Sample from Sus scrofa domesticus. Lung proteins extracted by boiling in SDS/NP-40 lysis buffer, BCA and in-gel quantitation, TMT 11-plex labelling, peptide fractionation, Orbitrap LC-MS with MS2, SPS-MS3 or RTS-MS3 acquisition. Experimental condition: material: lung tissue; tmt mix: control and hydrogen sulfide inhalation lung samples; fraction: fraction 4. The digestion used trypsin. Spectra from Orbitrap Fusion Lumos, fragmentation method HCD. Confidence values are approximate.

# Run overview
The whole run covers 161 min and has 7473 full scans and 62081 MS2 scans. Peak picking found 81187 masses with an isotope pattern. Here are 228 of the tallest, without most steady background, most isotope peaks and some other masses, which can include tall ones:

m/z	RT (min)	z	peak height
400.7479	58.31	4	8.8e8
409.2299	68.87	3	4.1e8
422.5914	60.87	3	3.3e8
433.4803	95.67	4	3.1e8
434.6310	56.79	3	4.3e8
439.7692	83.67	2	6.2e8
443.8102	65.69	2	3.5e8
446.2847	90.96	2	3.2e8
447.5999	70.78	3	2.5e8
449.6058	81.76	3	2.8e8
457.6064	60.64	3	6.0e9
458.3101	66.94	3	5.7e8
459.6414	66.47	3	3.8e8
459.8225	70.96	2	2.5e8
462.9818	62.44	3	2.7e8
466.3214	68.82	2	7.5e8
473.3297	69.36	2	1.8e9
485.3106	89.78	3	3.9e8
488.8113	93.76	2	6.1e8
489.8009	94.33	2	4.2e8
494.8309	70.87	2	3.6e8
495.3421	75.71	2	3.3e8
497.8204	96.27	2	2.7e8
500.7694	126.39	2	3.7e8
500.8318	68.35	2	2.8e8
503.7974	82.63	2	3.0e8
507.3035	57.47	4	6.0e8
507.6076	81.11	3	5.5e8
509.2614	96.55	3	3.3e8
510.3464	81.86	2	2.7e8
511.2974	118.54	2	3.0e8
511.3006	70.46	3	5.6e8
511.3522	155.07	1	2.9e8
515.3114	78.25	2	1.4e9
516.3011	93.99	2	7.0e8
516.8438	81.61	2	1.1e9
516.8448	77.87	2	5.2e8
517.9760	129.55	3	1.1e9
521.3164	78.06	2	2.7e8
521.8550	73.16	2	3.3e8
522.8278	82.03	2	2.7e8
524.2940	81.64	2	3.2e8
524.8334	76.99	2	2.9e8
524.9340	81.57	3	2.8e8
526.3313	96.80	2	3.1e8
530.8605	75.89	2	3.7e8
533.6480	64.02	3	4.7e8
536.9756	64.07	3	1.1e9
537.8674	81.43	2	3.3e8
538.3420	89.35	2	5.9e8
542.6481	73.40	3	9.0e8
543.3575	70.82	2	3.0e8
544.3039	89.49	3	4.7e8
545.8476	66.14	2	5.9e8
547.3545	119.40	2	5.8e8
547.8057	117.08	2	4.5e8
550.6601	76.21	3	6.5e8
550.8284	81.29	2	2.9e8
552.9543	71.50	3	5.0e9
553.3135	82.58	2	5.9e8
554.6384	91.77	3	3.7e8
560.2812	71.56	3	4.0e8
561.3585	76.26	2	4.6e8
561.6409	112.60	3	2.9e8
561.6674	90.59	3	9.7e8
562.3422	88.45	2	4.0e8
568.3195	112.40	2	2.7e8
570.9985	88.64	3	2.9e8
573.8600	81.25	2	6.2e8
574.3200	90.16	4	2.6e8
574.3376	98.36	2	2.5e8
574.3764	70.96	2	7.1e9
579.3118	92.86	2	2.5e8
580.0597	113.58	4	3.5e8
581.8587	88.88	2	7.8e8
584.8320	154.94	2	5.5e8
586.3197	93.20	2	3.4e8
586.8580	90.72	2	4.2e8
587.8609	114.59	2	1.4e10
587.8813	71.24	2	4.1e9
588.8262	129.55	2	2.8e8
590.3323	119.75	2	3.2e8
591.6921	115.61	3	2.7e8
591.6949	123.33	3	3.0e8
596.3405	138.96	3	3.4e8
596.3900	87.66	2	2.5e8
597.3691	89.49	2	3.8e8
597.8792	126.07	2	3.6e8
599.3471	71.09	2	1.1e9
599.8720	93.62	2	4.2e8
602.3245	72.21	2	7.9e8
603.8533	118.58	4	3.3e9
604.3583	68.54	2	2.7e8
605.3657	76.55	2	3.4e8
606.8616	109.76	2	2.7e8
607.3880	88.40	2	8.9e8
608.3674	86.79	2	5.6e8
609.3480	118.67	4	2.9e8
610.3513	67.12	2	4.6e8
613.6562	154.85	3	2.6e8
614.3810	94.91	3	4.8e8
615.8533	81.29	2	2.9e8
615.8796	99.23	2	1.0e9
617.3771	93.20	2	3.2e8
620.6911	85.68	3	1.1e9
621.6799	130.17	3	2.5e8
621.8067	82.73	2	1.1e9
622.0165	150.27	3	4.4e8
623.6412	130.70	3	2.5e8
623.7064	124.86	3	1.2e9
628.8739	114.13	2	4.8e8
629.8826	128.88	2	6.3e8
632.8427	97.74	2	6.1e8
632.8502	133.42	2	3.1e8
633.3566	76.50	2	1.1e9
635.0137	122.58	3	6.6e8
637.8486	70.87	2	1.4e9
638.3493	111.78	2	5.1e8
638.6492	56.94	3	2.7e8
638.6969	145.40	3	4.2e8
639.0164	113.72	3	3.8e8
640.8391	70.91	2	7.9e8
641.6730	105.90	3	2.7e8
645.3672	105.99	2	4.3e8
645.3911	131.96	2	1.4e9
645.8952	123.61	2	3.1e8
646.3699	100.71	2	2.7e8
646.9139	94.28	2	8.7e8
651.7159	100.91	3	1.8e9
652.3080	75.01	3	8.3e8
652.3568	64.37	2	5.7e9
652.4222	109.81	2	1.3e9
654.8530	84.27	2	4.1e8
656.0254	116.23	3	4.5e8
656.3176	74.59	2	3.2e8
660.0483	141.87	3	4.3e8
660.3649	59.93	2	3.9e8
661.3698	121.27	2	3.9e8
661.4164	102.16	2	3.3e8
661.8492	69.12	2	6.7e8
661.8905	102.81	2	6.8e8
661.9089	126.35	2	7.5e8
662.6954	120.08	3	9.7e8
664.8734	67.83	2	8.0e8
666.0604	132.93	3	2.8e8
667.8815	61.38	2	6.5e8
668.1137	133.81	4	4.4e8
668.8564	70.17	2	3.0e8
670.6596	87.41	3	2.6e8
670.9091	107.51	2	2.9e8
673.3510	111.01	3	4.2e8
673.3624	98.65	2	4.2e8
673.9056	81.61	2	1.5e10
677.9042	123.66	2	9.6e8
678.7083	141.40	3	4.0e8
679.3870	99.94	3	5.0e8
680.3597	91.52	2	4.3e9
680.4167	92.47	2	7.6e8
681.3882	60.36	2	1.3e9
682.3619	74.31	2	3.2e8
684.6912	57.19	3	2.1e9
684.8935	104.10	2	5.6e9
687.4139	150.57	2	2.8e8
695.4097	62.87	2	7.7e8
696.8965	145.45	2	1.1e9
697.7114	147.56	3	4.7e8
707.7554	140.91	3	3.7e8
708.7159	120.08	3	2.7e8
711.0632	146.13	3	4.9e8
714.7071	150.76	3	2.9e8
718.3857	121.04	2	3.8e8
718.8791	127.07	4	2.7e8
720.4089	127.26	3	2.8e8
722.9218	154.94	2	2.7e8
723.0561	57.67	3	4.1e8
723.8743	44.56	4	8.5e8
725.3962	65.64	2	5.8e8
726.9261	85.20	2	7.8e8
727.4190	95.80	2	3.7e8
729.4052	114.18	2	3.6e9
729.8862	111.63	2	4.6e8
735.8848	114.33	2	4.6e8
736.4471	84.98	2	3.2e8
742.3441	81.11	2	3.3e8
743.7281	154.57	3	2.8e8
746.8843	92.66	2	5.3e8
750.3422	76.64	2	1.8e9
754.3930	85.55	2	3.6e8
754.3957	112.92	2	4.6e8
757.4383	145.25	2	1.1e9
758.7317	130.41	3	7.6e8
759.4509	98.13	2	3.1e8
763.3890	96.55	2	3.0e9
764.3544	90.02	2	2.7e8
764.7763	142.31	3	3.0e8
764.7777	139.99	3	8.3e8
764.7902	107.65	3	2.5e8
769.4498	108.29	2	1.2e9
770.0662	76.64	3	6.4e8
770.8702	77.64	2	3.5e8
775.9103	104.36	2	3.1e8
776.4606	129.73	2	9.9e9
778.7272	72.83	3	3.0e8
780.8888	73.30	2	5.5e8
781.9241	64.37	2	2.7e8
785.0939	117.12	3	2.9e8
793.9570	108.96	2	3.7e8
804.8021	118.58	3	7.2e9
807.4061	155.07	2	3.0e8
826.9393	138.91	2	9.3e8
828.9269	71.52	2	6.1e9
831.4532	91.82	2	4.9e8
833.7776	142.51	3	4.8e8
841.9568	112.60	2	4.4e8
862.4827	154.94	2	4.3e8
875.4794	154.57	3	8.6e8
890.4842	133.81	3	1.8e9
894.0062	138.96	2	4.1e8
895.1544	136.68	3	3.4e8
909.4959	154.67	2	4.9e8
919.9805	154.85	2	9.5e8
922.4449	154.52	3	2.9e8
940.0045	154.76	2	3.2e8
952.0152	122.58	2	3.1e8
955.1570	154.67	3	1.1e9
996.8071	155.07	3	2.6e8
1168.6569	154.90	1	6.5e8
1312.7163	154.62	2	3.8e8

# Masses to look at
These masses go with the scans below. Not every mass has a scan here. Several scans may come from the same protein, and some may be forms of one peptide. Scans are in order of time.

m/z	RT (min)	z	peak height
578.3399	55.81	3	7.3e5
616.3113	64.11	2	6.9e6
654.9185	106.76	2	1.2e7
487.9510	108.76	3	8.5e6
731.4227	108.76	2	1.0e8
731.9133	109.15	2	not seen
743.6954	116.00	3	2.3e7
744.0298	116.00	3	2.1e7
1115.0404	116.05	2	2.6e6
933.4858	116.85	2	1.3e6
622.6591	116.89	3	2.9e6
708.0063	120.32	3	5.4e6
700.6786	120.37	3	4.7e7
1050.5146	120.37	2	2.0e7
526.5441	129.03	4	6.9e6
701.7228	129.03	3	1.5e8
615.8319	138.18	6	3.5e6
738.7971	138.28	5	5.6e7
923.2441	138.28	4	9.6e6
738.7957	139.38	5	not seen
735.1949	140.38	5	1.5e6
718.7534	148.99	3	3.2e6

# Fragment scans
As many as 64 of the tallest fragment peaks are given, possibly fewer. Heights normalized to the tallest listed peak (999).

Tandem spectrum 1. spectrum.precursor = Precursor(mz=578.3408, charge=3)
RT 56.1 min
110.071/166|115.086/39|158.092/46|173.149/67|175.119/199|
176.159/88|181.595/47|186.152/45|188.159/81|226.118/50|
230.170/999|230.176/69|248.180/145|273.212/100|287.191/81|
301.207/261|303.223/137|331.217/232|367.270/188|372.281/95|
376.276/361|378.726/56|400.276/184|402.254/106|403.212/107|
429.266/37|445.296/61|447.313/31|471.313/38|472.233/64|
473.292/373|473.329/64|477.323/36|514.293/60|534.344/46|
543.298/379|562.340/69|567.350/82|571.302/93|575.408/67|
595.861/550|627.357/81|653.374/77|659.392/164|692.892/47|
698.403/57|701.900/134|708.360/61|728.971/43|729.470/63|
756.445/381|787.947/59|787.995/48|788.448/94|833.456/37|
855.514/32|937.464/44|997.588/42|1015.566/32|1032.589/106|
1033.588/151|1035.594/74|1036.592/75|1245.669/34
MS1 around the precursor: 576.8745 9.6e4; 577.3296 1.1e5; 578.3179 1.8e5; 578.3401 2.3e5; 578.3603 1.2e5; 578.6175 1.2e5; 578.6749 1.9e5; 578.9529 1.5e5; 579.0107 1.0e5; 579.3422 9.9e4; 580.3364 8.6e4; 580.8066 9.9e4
Annotation:
y1: 376.276
y2^2: 367.270
y6^2: 567.350
y7^2: 595.861
y8^2: 653.374
y9^2: 701.900
b1: 331.217
b3: 543.298
y9-H2O^2: 692.892
a1: 303.223
a2: 400.276
whole tag: 230.170
Putative IDs:
1) (+229.16)-TPN(+0.98)GPSTDK(+229.16)K(+229.16), high, 99%
Source protein: Heat shock protein 105 kDa (HSPH1, A0A8D0RZJ2)

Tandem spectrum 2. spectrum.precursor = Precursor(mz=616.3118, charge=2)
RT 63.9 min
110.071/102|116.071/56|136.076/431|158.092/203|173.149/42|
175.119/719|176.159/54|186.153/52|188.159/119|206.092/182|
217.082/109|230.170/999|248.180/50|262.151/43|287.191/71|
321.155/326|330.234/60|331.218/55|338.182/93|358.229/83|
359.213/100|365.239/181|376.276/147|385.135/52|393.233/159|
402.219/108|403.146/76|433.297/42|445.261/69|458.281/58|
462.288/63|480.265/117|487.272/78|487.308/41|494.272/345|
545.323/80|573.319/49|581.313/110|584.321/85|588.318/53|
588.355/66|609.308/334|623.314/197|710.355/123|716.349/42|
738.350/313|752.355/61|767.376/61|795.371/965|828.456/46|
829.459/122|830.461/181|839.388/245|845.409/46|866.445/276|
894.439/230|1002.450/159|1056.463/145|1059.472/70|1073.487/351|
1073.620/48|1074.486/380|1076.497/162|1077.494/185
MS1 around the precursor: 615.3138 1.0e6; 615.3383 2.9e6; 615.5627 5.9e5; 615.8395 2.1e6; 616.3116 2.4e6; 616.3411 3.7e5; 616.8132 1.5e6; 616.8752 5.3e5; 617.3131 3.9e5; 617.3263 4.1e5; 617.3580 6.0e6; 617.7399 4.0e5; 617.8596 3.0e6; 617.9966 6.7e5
Annotation:
y1: 175.119
y2: 338.182
y4: 494.272
y5: 623.314
y6: 752.355
y7: 839.388
b1: 393.233
b2: 480.265
b3: 609.308
b4: 738.350
b5: 795.371
b6: 894.439
y1-NH3: 158.092
y2-NH3: 321.155
a1: 365.239
a3: 581.313
a4: 710.355
a5: 767.376
a6: 866.445
SE internal: 217.082
SEEG internal: 403.146
imm. Y: 136.076
whole tag: 230.170
Putative IDs:
1) (+229.16)-YSEEGVYR, high, 99%
Source protein: Palmitoyl-protein thioesterase ABHD10, mitochondrial (A0A8D1CBL3)

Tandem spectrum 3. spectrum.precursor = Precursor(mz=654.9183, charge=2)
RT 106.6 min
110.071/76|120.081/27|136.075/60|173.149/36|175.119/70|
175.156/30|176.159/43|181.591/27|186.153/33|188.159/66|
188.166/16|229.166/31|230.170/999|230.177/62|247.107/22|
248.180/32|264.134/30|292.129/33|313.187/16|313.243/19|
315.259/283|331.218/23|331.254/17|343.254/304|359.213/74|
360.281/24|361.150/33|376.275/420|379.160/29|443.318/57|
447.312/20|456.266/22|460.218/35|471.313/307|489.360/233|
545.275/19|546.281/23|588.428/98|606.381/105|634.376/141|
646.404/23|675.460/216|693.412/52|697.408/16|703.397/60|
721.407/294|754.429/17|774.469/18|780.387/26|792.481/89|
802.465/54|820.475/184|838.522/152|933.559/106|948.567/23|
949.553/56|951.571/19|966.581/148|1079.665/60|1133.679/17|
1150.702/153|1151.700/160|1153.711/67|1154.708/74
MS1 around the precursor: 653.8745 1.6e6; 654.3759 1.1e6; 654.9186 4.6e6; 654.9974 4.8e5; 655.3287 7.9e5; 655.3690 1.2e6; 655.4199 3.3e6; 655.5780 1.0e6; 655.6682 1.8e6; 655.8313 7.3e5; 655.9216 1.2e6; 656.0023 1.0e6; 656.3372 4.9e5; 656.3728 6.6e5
Annotation:
y1: 376.275
y2: 489.360
y3: 588.428
y4: 675.460
y5: 838.522
y6: 966.581
b1: 343.254
b2: 471.313
b3: 634.376
b4: 721.407
b5: 820.475
b6: 933.559
y6-H2O: 948.567
y6-NH3: 949.553
b4-H2O: 703.397
b5-H2O: 802.465
a1: 315.259
a2: 443.318
a3: 606.381
a4: 693.412
a5: 792.481
precursor-NH3^2: 646.404
QY-CO internal: 264.134
QY internal: 292.129
QYS-H2O internal: 361.150
QYS internal: 379.160
imm. Y: 136.075
whole tag: 230.170
Putative IDs:
1) (+229.16)-IQYSVIK(+229.16), high, 99%
Source protein: Palmitoyl-protein thioesterase ABHD10, mitochondrial (A0A8D1CBL3)

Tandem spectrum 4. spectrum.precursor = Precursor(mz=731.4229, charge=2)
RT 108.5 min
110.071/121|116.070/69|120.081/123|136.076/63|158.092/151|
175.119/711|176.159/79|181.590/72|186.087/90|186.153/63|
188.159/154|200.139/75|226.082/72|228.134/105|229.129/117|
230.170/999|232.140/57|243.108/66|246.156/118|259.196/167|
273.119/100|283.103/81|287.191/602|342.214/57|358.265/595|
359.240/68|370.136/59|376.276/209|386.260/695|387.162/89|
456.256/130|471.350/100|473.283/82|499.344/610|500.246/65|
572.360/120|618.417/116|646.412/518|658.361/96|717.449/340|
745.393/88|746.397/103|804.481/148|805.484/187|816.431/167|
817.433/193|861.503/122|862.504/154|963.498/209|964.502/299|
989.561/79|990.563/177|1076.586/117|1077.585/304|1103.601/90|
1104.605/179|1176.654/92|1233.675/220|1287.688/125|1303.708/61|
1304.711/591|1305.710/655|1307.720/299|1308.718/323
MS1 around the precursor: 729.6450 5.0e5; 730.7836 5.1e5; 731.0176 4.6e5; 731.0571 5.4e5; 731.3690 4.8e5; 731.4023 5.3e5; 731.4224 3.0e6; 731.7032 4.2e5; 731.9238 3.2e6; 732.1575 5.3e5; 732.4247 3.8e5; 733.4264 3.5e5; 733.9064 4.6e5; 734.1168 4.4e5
Annotation:
y1: 175.119
y2: 246.156
y3: 359.240
y4: 473.283
y6: 658.361
y7: 745.393
y8: 816.431
y9: 963.498
y10: 1076.586
b1: 287.191
b2: 386.260
b3: 499.344
b4: 646.412
b5: 717.449
b6: 804.481
b7: 861.503
b8: 989.561
b9: 1103.601
y1-NH3: 158.092
y2-NH3: 229.129
y3-NH3: 342.214
y4-NH3: 456.256
a1: 259.196
a2: 358.265
a3: 471.350
a4: 618.417
GQ internal: 186.087
NL-CO internal: 200.139
NL internal: 228.134
QN internal: 243.108
SGQ internal: 273.119
SGQN internal: 387.162
imm. F: 120.081
whole tag: 230.170
Putative IDs:
1) (+229.16)-GVLFASGQNLAR, high, 99%
Source protein: Cytosol aminopeptidase (LAP3, P28839)

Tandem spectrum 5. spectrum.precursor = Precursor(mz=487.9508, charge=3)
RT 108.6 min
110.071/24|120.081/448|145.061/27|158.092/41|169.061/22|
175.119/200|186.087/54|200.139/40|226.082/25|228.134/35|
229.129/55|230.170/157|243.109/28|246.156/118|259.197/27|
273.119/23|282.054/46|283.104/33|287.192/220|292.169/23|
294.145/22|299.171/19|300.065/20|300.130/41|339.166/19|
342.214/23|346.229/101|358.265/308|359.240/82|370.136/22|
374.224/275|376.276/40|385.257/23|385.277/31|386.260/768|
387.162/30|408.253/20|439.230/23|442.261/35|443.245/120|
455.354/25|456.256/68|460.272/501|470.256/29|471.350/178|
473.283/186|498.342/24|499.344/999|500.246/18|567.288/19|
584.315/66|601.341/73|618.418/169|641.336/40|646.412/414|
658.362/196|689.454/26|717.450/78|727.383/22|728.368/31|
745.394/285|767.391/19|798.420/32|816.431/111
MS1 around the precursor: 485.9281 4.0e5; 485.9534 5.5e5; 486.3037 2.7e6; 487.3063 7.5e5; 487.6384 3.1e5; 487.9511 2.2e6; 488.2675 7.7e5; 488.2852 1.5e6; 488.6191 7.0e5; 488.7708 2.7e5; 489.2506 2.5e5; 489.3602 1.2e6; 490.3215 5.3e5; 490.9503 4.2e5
Same neutral mass as scan 4, in a different charge state and at about the same time. Shared peaks include scan 4's b5, y1, y2, y3, y4, y6, y7 and y8.
Annotation:
y1: 175.119
y2: 246.156
y3: 359.240
y4: 473.283
y5: 601.341
y6: 658.362
y7: 745.394
y8: 816.431
b1: 287.192
b2: 386.260
b3: 499.344
b4: 646.412
b5: 717.450
y1-NH3: 158.092
y2-NH3: 229.129
y3-NH3: 342.214
y4-NH3: 456.256
y5-NH3: 584.315
y6-NH3: 641.336
y7-H2O: 727.383
y7-NH3: 728.368
y8-H2O: 798.420
a1: 259.197
a2: 358.265
a3: 471.350
a4: 618.418
a5: 689.454
SG internal: 145.061
GQ internal: 186.087
NL-CO internal: 200.139
NL internal: 228.134
QN internal: 243.109
SGQ internal: 273.119
NLA internal: 299.171
GQN internal: 300.130
SGQN internal: 387.162
imm. F: 120.081
whole tag: 230.170
Putative IDs:
1) (+229.16)-GVLFASGQNLAR, high, 99%
Source protein: Cytosol aminopeptidase (LAP3, P28839)

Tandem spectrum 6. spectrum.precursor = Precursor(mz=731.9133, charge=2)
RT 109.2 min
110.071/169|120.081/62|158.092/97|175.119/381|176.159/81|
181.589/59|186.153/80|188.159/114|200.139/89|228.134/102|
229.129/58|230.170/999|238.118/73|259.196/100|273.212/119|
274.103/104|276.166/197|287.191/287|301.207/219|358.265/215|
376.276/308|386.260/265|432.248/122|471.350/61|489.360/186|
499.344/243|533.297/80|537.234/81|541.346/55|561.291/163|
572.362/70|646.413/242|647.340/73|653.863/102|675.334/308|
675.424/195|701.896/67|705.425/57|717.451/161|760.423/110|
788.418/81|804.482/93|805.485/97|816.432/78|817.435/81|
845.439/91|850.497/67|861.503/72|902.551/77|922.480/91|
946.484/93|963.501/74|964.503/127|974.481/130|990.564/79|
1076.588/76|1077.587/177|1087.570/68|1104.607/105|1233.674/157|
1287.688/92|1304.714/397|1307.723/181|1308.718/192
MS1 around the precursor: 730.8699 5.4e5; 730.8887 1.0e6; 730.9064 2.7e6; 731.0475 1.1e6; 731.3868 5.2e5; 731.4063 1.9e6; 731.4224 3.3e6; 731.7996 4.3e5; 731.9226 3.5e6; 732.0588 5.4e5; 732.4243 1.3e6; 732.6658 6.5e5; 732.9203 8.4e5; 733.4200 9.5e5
Relative to scan 4, this peptide measures about 0.98 Da heavier. Shared peaks include scan 4's b1, b2, b3, b4, b5, b6, b7 and y1.
Annotation:
y1: 175.119
b1: 287.191
b2: 386.260
b3: 499.344
b4: 646.413
b5: 717.451
b6: 804.482
b7: 861.503
y1-NH3: 158.092
y2-NH3: 229.129
b9-NH3: 1087.570
a1: 259.196
a2: 358.265
a3: 471.350
imm. F: 120.081
whole tag: 230.170
b6 M+1: 805.485
Putative IDs:
1) (+229.16)-GVLFASGQN(+0.98)LAR, medium, 75%
2) (+229.16)-GVLFASGQNLAR at M+1, very low, 15%
Source protein: Cytosol aminopeptidase (LAP3, P28839)

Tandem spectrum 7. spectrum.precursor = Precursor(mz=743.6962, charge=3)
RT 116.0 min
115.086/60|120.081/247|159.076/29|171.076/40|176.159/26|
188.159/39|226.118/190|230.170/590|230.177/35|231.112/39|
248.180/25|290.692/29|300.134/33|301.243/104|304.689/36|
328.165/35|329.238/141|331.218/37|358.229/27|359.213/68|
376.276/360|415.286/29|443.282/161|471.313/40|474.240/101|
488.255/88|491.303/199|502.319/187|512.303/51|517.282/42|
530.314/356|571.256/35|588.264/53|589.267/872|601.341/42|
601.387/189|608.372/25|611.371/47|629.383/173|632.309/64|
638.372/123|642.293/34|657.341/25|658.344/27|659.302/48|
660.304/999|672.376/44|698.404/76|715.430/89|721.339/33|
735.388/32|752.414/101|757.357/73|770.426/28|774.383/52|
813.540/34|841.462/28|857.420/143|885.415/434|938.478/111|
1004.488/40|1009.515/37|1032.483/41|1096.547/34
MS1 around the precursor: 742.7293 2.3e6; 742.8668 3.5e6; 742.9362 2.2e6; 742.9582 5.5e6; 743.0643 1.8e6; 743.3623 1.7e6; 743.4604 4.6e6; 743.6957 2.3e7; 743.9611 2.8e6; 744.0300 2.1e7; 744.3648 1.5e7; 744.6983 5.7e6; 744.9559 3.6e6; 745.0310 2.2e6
Annotation:
y1: 376.276
y2: 491.303
y3: 638.372
y4: 752.414
y6: 938.478
y7: 1009.515
y8: 1096.547
b1: 359.213
b2: 474.240
b3: 589.267
b4: 660.304
b5: 757.357
b6: 885.415
b7: 1032.483
y4-NH3: 735.388
b3-H2O: 571.256
b4-H2O: 642.293
a1: 331.218
a4: 632.309
a6: 857.420
a7: 1004.488
SA internal: 159.076
PQ internal: 226.118
imm. F: 120.081
whole tag: 230.170
Putative IDs:
1) (+229.16)-EDDAPQFTSAGENFDK(+229.16), high, 99%
Source protein: Cytosol aminopeptidase (LAP3, P28839)

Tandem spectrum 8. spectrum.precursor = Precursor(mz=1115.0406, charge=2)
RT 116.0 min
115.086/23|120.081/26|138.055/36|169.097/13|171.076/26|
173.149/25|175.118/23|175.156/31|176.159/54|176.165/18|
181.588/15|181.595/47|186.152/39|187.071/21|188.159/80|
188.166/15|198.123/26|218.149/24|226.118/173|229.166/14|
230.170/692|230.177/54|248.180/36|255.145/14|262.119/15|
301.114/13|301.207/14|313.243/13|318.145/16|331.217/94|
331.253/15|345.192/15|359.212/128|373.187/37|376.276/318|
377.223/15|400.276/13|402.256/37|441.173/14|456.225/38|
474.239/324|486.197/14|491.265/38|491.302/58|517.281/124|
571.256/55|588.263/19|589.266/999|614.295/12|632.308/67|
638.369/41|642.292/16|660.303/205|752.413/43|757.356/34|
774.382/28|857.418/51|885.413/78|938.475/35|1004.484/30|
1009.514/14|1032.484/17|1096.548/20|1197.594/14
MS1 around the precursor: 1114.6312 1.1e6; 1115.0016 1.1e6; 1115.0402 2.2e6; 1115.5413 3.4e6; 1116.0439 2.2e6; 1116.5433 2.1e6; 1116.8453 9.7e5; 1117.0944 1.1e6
Same neutral mass as scan 7, at another charge and at about the same time. The peaks in common include that scan's b7, y1, y2, y3, y4, y6, y7 and y8.
Annotation:
y1: 376.276
y2: 491.302
y3: 638.369
y4: 752.413
y6: 938.475
y7: 1009.514
y8: 1096.548
y9: 1197.594
b1: 359.212
b2: 474.239
b3: 589.266
b4: 660.303
b5: 757.356
b6: 885.413
b7: 1032.484
b2-H2O: 456.225
b3-H2O: 571.256
b4-H2O: 642.292
a1: 331.217
a4: 632.308
a6: 857.418
a7: 1004.484
AP internal: 169.097
DA internal: 187.071
PQ-CO internal: 198.123
PQ internal: 226.118
NF internal: 262.119
GEN internal: 301.114
PQF internal: 373.187
imm. F: 120.081
whole tag: 230.170
Putative IDs:
1) (+229.16)-EDDAPQFTSAGENFDK(+229.16), high, 99%
Source protein: Cytosol aminopeptidase (LAP3, P28839)

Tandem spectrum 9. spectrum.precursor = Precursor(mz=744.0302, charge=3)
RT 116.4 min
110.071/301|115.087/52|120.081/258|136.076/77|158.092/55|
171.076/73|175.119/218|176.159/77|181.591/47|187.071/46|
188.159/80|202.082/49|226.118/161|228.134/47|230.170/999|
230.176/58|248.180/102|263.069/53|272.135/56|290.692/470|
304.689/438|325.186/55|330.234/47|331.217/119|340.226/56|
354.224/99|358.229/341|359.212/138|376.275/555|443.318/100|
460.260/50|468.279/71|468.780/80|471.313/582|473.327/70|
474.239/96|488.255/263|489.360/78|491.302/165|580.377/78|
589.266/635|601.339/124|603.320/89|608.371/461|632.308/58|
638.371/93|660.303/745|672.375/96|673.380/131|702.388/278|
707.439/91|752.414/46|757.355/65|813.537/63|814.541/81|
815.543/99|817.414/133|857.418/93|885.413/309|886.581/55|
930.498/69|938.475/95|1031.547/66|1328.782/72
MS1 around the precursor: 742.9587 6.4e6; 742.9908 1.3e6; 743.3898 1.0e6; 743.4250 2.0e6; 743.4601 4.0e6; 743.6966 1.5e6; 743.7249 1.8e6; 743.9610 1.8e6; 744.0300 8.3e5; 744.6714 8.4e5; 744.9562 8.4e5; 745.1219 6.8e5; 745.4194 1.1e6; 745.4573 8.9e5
Annotation:
y1: 376.275
y2: 491.302
y3: 638.371
y4: 752.414
y6: 938.475
b1: 359.212
b2: 474.239
b3: 589.266
b4: 660.303
b5: 757.355
b6: 885.413
a1: 331.217
a4: 632.308
a6: 857.418
imm. F: 120.081
whole tag: 230.170
Putative IDs:
1) (+229.16)-EDDAPQFTSAGENFDK(+229.16) at M+1, high, 99%
Source protein: Cytosol aminopeptidase (LAP3, P28839)

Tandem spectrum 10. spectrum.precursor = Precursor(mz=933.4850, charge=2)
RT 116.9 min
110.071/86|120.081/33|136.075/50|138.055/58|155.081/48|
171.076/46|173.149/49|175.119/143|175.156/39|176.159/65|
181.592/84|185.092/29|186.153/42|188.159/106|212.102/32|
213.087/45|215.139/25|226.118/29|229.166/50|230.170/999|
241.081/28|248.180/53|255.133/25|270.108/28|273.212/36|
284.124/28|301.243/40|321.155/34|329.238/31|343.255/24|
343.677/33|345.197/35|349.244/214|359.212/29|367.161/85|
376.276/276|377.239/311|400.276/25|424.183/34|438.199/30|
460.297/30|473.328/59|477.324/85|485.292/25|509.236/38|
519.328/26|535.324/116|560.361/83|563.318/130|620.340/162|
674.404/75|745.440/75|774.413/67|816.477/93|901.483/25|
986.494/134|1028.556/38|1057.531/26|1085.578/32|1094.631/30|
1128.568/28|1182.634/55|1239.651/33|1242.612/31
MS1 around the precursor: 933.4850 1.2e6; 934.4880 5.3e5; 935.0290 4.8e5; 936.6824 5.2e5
Annotation:
y1: 376.276
y2: 477.324
b1: 377.239
b2: 563.318
b3: 620.340
b5: 774.413
b7: 986.494
b8: 1057.531
b9: 1128.568
b10: 1242.612
y2-NH3: 460.297
y3-CH4SO: 560.361
y4-CH4SO: 674.404
y5-CH4SO: 745.440
y6-CH4SO: 816.477
y8-CH4SO: 1028.556
y9-CH4SO: 1085.578
y10-CH4SO: 1182.634
y11-CH4SO: 1239.651
a1: 349.244
a2: 535.324
precursor-CH4SO^2: 901.483
GPG internal: 212.102
GPD internal: 270.108
PDA internal: 284.124
PGPD internal: 367.161
PGPDA internal: 438.199
PGPDAA internal: 509.236
imm. F: 120.081
whole tag: 230.170
Putative IDs:
1) (+229.16)-FWGPGPDAANM(+15.99)TK(+229.16), high, 99%
Source protein: Cytosol aminopeptidase (LAP3, P28839)

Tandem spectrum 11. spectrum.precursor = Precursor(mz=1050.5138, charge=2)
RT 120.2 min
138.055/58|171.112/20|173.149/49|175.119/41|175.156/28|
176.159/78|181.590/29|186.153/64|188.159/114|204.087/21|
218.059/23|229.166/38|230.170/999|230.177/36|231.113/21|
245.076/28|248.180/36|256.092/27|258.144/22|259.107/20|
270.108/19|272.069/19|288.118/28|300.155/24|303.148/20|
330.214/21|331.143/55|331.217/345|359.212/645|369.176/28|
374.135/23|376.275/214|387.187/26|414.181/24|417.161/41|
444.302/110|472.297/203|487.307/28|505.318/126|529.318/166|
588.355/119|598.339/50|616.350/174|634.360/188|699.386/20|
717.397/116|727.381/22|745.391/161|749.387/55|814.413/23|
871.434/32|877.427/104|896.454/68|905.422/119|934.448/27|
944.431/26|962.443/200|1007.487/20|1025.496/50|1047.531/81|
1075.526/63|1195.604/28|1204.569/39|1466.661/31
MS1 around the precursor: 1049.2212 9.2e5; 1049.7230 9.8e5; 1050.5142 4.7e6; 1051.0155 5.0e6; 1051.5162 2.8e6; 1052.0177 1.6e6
Annotation:
y1: 376.275
y2: 505.318
y3: 634.360
y4: 749.387
y5: 896.454
y6: 1025.496
y8: 1195.604
b1: 359.212
b2: 472.297
b3: 529.318
b4: 616.350
b5: 745.391
b6: 905.422
b7: 962.443
b8: 1075.526
b9: 1204.569
b11: 1466.661
y2-H2O: 487.307
y6-H2O: 1007.487
b4-H2O: 598.339
b5-H2O: 727.381
b7-H2O: 944.431
a1: 331.217
a2: 444.302
a4: 588.355
a5: 717.397
a6: 877.427
a7: 934.448
a8: 1047.531
LG internal: 171.112
C(+57.02)G internal: 218.059
DE internal: 245.076
LGS internal: 258.144
GIE internal: 300.155
C(+57.02)GI internal: 331.143
LGSE internal: 387.187
whole tag: 230.170
Putative IDs:
1) (+229.16)-ELGSEC(+57.02)GIEFDEEK(+229.16), high, 99%
Source protein: Dolichyl-diphosphooligosaccharide--protein glycosyltransferase 48 kDa subunit (A0A8D1Y6W5)

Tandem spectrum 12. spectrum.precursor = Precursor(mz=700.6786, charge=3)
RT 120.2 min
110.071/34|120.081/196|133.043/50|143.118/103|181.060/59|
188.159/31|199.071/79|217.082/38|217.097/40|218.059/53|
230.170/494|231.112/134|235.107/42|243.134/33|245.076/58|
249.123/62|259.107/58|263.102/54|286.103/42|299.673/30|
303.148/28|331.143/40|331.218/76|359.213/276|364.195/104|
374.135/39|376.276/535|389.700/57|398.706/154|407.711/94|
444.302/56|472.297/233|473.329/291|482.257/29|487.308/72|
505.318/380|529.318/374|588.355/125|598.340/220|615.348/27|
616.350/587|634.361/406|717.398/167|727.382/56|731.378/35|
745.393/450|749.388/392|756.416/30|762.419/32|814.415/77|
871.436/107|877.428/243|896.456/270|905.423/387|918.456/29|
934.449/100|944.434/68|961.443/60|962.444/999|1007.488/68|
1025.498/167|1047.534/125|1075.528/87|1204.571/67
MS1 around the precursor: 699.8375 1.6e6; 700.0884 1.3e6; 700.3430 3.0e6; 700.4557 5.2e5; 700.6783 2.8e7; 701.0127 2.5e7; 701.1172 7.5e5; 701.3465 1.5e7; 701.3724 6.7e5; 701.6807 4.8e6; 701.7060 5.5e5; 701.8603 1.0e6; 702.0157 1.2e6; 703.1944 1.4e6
The same neutral mass as scan 11, at another charge and at about the same time. Shared peaks include scan 11's b8, b9, y1, y2, y3, y4, y5 and y6.
Annotation:
y1: 376.276
y2: 505.318
y3: 634.361
y4: 749.388
y5: 896.456
y6: 1025.498
b1: 359.213
b2: 472.297
b3: 529.318
b4: 616.350
b5: 745.393
b6: 905.423
b7: 962.444
b8: 1075.528
b9: 1204.571
y2-H2O: 487.308
y4-H2O: 731.378
y6-H2O: 1007.488
b4-H2O: 598.340
b5-H2O: 727.382
b7-H2O: 944.434
a1: 331.218
a2: 444.302
a4: 588.355
a5: 717.398
a6: 877.428
a7: 934.449
a8: 1047.534
SE-H2O internal: 199.071
SE internal: 217.082
C(+57.02)G internal: 218.059
FD-CO internal: 235.107
IE internal: 243.134
DE internal: 245.076
FD internal: 263.102
C(+57.02)GI internal: 331.143
imm. F: 120.081
imm. C(cam): 133.043
whole tag: 230.170
Putative IDs:
1) (+229.16)-ELGSEC(+57.02)GIEFDEEK(+229.16), high, 99%
Source protein: Dolichyl-diphosphooligosaccharide--protein glycosyltransferase 48 kDa subunit (A0A8D1Y6W5)

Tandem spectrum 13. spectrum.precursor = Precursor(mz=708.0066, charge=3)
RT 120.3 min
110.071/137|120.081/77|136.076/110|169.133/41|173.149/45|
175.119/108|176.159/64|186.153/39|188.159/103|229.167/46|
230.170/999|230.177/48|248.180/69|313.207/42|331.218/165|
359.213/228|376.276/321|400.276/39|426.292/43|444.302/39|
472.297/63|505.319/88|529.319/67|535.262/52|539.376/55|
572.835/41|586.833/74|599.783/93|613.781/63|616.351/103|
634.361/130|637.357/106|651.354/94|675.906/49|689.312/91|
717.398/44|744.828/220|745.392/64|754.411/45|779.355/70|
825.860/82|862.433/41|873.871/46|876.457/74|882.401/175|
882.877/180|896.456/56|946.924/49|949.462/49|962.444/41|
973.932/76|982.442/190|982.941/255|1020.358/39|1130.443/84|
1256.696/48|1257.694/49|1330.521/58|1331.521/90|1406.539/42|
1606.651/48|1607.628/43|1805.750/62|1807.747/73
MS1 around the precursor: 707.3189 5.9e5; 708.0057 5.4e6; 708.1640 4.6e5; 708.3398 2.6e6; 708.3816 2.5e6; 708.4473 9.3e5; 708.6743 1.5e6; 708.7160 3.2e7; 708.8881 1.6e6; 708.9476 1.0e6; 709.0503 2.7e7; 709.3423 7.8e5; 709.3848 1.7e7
Relative to scan 12, the neutral mass is about 21.98 Da heavier. Recurring here: that scan's b3, b4, b5, b7, y1, y2, y3 and y5.
Annotation:
y1: 376.276
y2: 505.319
y3: 634.361
y5: 896.456
y9^2: 689.312
y12^2: 825.860
y13^2: 882.401
b1: 359.213
b2: 472.297
b3: 529.319
b4: 616.351
b5: 745.392
b7: 962.444
y10-H2O^2: 744.828
a1: 331.218
a2: 444.302
a5: 717.398
imm. F: 120.081
whole tag: 230.170
Putative IDs:
1) (+229.16)-ELGSEC(+57.02)GIEFDEEK(+229.16) with a sodium ion in place of a proton (+21.982 Da) (unlocalised), fairly high, 90%
Source protein: Dolichyl-diphosphooligosaccharide--protein glycosyltransferase 48 kDa subunit (A0A8D1Y6W5)

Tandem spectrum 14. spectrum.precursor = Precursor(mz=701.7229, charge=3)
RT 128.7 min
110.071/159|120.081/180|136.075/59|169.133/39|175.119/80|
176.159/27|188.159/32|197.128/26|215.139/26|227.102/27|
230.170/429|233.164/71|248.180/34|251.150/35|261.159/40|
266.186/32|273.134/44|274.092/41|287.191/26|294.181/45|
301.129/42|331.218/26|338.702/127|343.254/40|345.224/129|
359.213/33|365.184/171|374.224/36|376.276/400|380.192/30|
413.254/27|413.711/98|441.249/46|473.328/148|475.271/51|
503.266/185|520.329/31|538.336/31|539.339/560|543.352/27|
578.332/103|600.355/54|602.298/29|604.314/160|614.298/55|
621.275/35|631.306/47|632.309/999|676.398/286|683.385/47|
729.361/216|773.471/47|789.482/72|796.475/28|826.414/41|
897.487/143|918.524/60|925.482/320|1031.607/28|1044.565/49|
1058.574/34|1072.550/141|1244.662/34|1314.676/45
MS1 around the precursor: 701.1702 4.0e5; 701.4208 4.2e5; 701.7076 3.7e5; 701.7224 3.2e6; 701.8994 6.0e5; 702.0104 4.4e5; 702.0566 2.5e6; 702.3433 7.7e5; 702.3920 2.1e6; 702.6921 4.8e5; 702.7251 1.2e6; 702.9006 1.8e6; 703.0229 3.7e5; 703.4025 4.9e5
Annotation:
y1: 376.276
y2: 539.339
y3: 676.398
y3^2: 338.702
y4: 789.482
y5: 918.524
y6: 1031.607
b1: 287.191
b2: 374.224
b3: 503.266
b4: 632.309
b5: 729.361
b6: 826.414
b7: 925.482
b8: 1072.550
b10: 1314.676
b4-H2O: 614.298
a3: 475.271
a4: 604.314
a7: 897.487
PV-CO internal: 169.133
PV internal: 197.128
EP internal: 227.102
FL-CO internal: 233.164
IH internal: 251.150
FL internal: 261.159
HY-CO internal: 273.134
PPV internal: 294.181
HY internal: 301.129
EIH internal: 380.192
PPVF internal: 441.249
imm. H: 110.071
imm. F: 120.081
imm. Y: 136.075
whole tag: 230.170
Putative IDs:
1) (+229.16)-GSEEPPVFLEIHYK(+229.16), high, 99%
Source protein: Cytosol aminopeptidase (LAP3, P28839)

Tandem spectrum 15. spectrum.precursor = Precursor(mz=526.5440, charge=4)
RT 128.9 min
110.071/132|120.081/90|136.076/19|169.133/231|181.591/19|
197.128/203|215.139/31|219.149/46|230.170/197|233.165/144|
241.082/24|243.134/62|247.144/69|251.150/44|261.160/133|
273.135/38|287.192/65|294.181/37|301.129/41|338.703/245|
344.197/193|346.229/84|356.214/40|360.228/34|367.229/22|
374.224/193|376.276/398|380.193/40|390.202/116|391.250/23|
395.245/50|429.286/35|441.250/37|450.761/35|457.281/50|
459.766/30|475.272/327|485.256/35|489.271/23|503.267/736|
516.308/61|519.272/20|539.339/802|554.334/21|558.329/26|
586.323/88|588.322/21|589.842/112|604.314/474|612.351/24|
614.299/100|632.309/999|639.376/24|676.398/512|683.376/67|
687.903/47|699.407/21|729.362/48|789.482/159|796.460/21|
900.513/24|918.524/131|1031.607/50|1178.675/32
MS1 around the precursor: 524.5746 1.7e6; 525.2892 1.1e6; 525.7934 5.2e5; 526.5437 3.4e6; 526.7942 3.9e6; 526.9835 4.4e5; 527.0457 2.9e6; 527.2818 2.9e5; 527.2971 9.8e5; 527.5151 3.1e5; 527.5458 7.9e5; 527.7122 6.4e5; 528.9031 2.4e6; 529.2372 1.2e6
Same neutral mass as scan 14, at another charge and at about the same time. The peaks in common include that scan's b5, y1, y2, y3, y3^2, y4, y5 and y6.
Annotation:
y1: 376.276
y2: 539.339
y3: 676.398
y3^2: 338.703
y4: 789.482
y4^2: 395.245
y5: 918.524
y5^2: 459.766
y6: 1031.607
y6^2: 516.308
y7: 1178.675
y7^2: 589.842
y8^2: 639.376
y9^2: 687.903
b1: 287.192
b2: 374.224
b3: 503.267
b4: 632.309
b5: 729.362
y5-H2O: 900.513
y5-H2O^2: 450.761
b2-H2O: 356.214
b3-H2O: 485.256
b4-H2O: 614.299
a2: 346.229
a3: 475.272
a4: 604.314
PV-CO internal: 169.133
PV internal: 197.128
LE-CO internal: 215.139
VF-CO internal: 219.149
FL-CO internal: 233.165
LE internal: 243.134
VF internal: 247.144
IH internal: 251.150
FL internal: 261.160
HY-CO internal: 273.135
PPV internal: 294.181
HY internal: 301.129
PVF internal: 344.197
VFL internal: 360.228
EIH internal: 380.193
FLE internal: 390.202
PPVF internal: 441.250
PVFL internal: 457.281
VFLE internal: 489.271
PPVFL internal: 554.334
PVFLE internal: 586.323
PPVFLE internal: 683.376
PVFLEI internal: 699.407
imm. H: 110.071
imm. F: 120.081
imm. Y: 136.076
whole tag: 230.170
Putative IDs:
1) (+229.16)-GSEEPPVFLEIHYK(+229.16), high, 99%
Source protein: Cytosol aminopeptidase (LAP3, P28839)

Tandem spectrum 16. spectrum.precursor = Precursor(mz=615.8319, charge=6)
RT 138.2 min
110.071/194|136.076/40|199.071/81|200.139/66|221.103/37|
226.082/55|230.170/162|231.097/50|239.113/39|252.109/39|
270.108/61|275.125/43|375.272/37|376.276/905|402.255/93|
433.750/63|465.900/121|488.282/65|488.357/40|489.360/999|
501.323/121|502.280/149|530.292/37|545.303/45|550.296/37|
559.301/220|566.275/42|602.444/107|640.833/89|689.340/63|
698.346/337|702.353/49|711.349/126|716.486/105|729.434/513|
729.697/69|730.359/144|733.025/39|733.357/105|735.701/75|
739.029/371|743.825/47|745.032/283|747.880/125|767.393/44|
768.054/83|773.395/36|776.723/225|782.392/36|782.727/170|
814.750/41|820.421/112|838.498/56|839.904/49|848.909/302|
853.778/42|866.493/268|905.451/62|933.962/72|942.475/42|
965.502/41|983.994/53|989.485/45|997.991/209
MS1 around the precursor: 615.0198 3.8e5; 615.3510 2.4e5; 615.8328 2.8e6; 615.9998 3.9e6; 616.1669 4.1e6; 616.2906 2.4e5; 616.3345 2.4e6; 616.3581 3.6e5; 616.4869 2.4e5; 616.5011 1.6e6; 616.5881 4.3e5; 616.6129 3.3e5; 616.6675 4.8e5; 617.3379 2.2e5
Annotation:
y1: 376.276
y2: 489.360
y3: 602.444
y4: 716.486
b2: 402.255
b3: 501.323
b5: 729.434
b6: 866.493
b6^2: 433.750
b7^2: 502.280
b8^2: 559.301
b9^2: 640.833
b10^2: 698.346
b10^3: 465.900
b11^2: 747.880
b13^2: 848.909
b13^3: 566.275
b14^2: 905.451
b15^2: 933.962
b16^2: 997.991
b17^3: 711.349
b18^3: 745.032
b19^3: 782.727
b20^3: 820.421
b8-H2O^2: 550.296
b10-H2O^2: 689.340
b12-H2O^2: 782.392
b13-H2O^2: 839.904
b16-NH3^2: 989.485
a6: 838.498
HT-H2O internal: 221.103
TE internal: 231.097
HT internal: 239.113
HN internal: 252.109
HH internal: 275.125
imm. H: 110.071
imm. Y: 136.076
whole tag: 230.170
Putative IDs:
1) (+229.16)-TAVIDHHNYDVSDLGQHTLIVADTENLLK(+229.16), high, 99%
Source protein: Dolichyl-diphosphooligosaccharide--protein glycosyltransferase 48 kDa subunit (A0A8D1Y6W5)

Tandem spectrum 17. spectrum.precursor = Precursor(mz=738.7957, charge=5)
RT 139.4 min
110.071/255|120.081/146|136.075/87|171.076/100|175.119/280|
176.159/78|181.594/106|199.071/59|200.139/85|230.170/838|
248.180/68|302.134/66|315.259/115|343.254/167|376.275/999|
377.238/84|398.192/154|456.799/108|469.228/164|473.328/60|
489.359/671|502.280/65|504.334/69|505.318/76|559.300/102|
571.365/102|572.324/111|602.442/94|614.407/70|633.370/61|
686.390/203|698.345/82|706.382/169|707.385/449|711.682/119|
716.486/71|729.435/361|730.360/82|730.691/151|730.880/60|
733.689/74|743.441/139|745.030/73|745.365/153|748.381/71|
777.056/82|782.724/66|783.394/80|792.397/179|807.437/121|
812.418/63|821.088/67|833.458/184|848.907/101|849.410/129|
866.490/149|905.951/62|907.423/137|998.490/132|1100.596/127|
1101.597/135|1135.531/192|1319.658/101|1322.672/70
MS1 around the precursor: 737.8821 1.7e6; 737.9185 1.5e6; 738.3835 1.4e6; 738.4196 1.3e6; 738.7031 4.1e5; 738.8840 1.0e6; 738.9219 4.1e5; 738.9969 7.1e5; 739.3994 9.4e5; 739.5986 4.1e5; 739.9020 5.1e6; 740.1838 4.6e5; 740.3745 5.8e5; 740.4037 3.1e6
Same neutral mass as scan 16, at another charge. The peaks in common include scan 16's b10^2, b13^2, b18^3, b19^3, y1, y2, y3 and y4.
Annotation:
y1: 376.275
y2: 489.359
y3: 602.442
y4: 716.486
b4: 614.407
b5: 729.435
b6: 866.490
b7^2: 502.280
b8^2: 559.300
b10^2: 698.345
b13^2: 848.907
b18^3: 745.030
b19^3: 782.724
a3: 473.328
DVS internal: 302.134
imm. H: 110.071
imm. Y: 136.075
whole tag: 230.170
b18^3 M+1: 745.365
b13^2 M+1: 849.410
Putative IDs:
1) (+229.16)-TAVIDHHNYDVSDLGQHTLIVADTENLLK(+229.16), fairly high, 90%
Source protein: Dolichyl-diphosphooligosaccharide--protein glycosyltransferase 48 kDa subunit (A0A8D1Y6W5)

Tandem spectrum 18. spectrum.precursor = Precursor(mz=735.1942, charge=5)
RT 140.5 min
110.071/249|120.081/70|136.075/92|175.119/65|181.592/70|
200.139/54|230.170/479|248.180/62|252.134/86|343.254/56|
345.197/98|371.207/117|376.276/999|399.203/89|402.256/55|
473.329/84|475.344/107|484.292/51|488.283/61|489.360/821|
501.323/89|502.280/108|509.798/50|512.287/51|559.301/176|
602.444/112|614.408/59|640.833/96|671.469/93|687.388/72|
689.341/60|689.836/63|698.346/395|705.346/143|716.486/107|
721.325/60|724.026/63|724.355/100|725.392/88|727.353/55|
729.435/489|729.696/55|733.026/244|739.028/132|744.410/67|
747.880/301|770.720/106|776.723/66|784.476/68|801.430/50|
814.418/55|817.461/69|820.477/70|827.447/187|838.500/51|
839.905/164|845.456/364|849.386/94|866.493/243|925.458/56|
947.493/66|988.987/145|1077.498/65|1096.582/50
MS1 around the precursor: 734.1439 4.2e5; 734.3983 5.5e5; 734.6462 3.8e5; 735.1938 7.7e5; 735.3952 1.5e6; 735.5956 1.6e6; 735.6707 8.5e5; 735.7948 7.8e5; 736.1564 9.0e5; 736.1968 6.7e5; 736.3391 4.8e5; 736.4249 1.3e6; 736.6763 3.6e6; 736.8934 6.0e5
Compared with scan 17, the neutral mass is about 18.01 Da lighter. Recurring here: that scan's b6, b7^2, b8^2, b10^2, y1, y2, y3 and y4. Moved by the same mass, divided by the ion's charge: that scan's b13^2 to 839.905, b18^3 to 739.028, b19^3 to 776.723.
Annotation:
y1: 376.276
y2: 489.360
y3: 602.444
y4: 716.486
b2: 402.256
b3: 501.323
b4: 614.408
b5: 729.435
b6: 866.493
b7^2: 502.280
b8^2: 559.301
b9^2: 640.833
b10^2: 698.346
b11^2: 747.880
b13^2: 839.905
b16^2: 988.987
b17^3: 705.346
b18^3: 739.028
b19^3: 776.723
b20^3: 814.418
b10-H2O^2: 689.341
b10-NH3^2: 689.836
a3: 473.329
a6: 838.500
imm. H: 110.071
imm. Y: 136.075
whole tag: 230.170
Putative IDs:
1) (+229.16)-TAVIDHHNYDVS(-18.01)DLGQHTLIVADTENLLK(+229.16), low, 60%
2) (+229.16)-TAVIDHHNYDVSD(-18.01)LGQHTLIVADTENLLK(+229.16), very low, 30%
Source protein: Dolichyl-diphosphooligosaccharide--protein glycosyltransferase 48 kDa subunit (A0A8D1Y6W5)

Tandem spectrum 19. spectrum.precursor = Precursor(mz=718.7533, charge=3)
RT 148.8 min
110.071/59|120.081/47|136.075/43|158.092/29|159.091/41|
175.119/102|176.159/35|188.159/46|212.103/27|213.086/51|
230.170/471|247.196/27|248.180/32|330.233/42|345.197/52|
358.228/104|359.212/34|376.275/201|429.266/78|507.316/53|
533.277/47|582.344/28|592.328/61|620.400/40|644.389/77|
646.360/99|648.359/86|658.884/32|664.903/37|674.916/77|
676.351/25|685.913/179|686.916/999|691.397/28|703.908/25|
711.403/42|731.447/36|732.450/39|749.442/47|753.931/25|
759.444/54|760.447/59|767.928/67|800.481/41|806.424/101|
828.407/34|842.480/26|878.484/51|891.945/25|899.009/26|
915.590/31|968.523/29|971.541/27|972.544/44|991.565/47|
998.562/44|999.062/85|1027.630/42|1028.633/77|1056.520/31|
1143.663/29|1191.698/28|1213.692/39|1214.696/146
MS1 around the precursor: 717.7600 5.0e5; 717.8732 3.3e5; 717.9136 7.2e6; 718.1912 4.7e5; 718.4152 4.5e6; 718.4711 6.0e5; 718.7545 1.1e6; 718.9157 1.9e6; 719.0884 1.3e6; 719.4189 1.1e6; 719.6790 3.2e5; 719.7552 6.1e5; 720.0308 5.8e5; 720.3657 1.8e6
Annotation:
y1: 376.275
y2: 507.316
y3: 620.400
y4: 749.442
y5: 878.484
y6: 991.565
y7^2: 674.916
y11^2: 899.009
b1: 358.228
b2: 429.266
b3: 592.328
b4: 691.397
b5: 806.424
b6^2: 582.344
b9^2: 767.928
a1: 330.233
imm. Y: 136.075
whole tag: 230.170
Putative IDs:
1) (+229.16)-QAYVDK(+229.16)LEELMK(+229.16), high, 99%
Source protein: Heat shock protein 105 kDa (HSPH1, A0A8D0RZJ2)

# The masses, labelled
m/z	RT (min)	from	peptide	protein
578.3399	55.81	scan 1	(+229.16)-TPN(+0.98)GPSTDK(+229.16)K(+229.16)	HSPH1
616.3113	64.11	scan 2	(+229.16)-YSEEGVYR	Palmitoyl-protein thioesterase ABHD10, mitochondrial (A0A8D1CBL3)
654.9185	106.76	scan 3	(+229.16)-IQYSVIK(+229.16)	Palmitoyl-protein thioesterase ABHD10, mitochondrial (A0A8D1CBL3)
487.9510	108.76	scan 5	(+229.16)-GVLFASGQNLAR	LAP3
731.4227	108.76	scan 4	(+229.16)-GVLFASGQNLAR	LAP3
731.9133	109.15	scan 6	(+229.16)-GVLFASGQN(+0.98)LAR (modification uncertain)	LAP3
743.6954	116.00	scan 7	(+229.16)-EDDAPQFTSAGENFDK(+229.16)	LAP3
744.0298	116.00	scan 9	(+229.16)-EDDAPQFTSAGENFDK(+229.16) at M+1	LAP3
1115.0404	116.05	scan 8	(+229.16)-EDDAPQFTSAGENFDK(+229.16)	LAP3
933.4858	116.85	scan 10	(+229.16)-FWGPGPDAANM(+15.99)TK(+229.16)	LAP3
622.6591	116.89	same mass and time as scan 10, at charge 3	(+229.16)-FWGPGPDAANM(+15.99)TK(+229.16)	LAP3
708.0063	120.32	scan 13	(+229.16)-ELGSEC(+57.02)GIEFDEEK(+229.16) plus a sodium ion in place of a proton (+21.982 Da), site not determined	Dolichyl-diphosphooligosaccharide--protein glycosyltransferase 48 kDa subunit (A0A8D1Y6W5)
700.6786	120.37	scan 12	(+229.16)-ELGSEC(+57.02)GIEFDEEK(+229.16)	Dolichyl-diphosphooligosaccharide--protein glycosyltransferase 48 kDa subunit (A0A8D1Y6W5)
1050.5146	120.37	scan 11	(+229.16)-ELGSEC(+57.02)GIEFDEEK(+229.16)	Dolichyl-diphosphooligosaccharide--protein glycosyltransferase 48 kDa subunit (A0A8D1Y6W5)
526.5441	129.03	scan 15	(+229.16)-GSEEPPVFLEIHYK(+229.16)	LAP3
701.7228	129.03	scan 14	(+229.16)-GSEEPPVFLEIHYK(+229.16)	LAP3
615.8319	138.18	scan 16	(+229.16)-TAVIDHHNYDVSDLGQHTLIVADTENLLK(+229.16)	Dolichyl-diphosphooligosaccharide--protein glycosyltransferase 48 kDa subunit (A0A8D1Y6W5)
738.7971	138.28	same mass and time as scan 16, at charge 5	(+229.16)-TAVIDHHNYDVSDLGQHTLIVADTENLLK(+229.16)	Dolichyl-diphosphooligosaccharide--protein glycosyltransferase 48 kDa subunit (A0A8D1Y6W5)
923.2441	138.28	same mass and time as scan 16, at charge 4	(+229.16)-TAVIDHHNYDVSDLGQHTLIVADTENLLK(+229.16)	Dolichyl-diphosphooligosaccharide--protein glycosyltransferase 48 kDa subunit (A0A8D1Y6W5)
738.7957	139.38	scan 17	(+229.16)-TAVIDHHNYDVSDLGQHTLIVADTENLLK(+229.16)	Dolichyl-diphosphooligosaccharide--protein glycosyltransferase 48 kDa subunit (A0A8D1Y6W5)
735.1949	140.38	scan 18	(+229.16)-TAVIDHHNYDVS(-18.01)DLGQHTLIVADTENLLK(+229.16) (site uncertain)	Dolichyl-diphosphooligosaccharide--protein glycosyltransferase 48 kDa subunit (A0A8D1Y6W5)
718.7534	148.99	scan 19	(+229.16)-QAYVDK(+229.16)LEELMK(+229.16)	HSPH1

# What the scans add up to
- Scans 1 and 19: 2 peptides of Heat shock protein 105 kDa (HSPH1, A0A8D0RZJ2). These scans cover residues 689-700 and 818-827 of its 861 residues.
- Scans 2 and 3: 2 peptides of Palmitoyl-protein thioesterase ABHD10, mitochondrial (A0A8D1CBL3). These scans cover residues 213-227 of its 310 residues.
- Scans 4, 5, 6, 7, 8, 9, 10, 14 and 15: 4 peptides of Cytosol aminopeptidase (LAP3, P28839). These scans cover residues 22-34, 46-61, 189-200 and 254-267 of its 519 residues.
- Scans 11, 12, 13, 16, 17 and 18: 2 peptides of Dolichyl-diphosphooligosaccharide--protein glycosyltransferase 48 kDa subunit (A0A8D1Y6W5). These scans cover residues 123-165 of its 485 residues.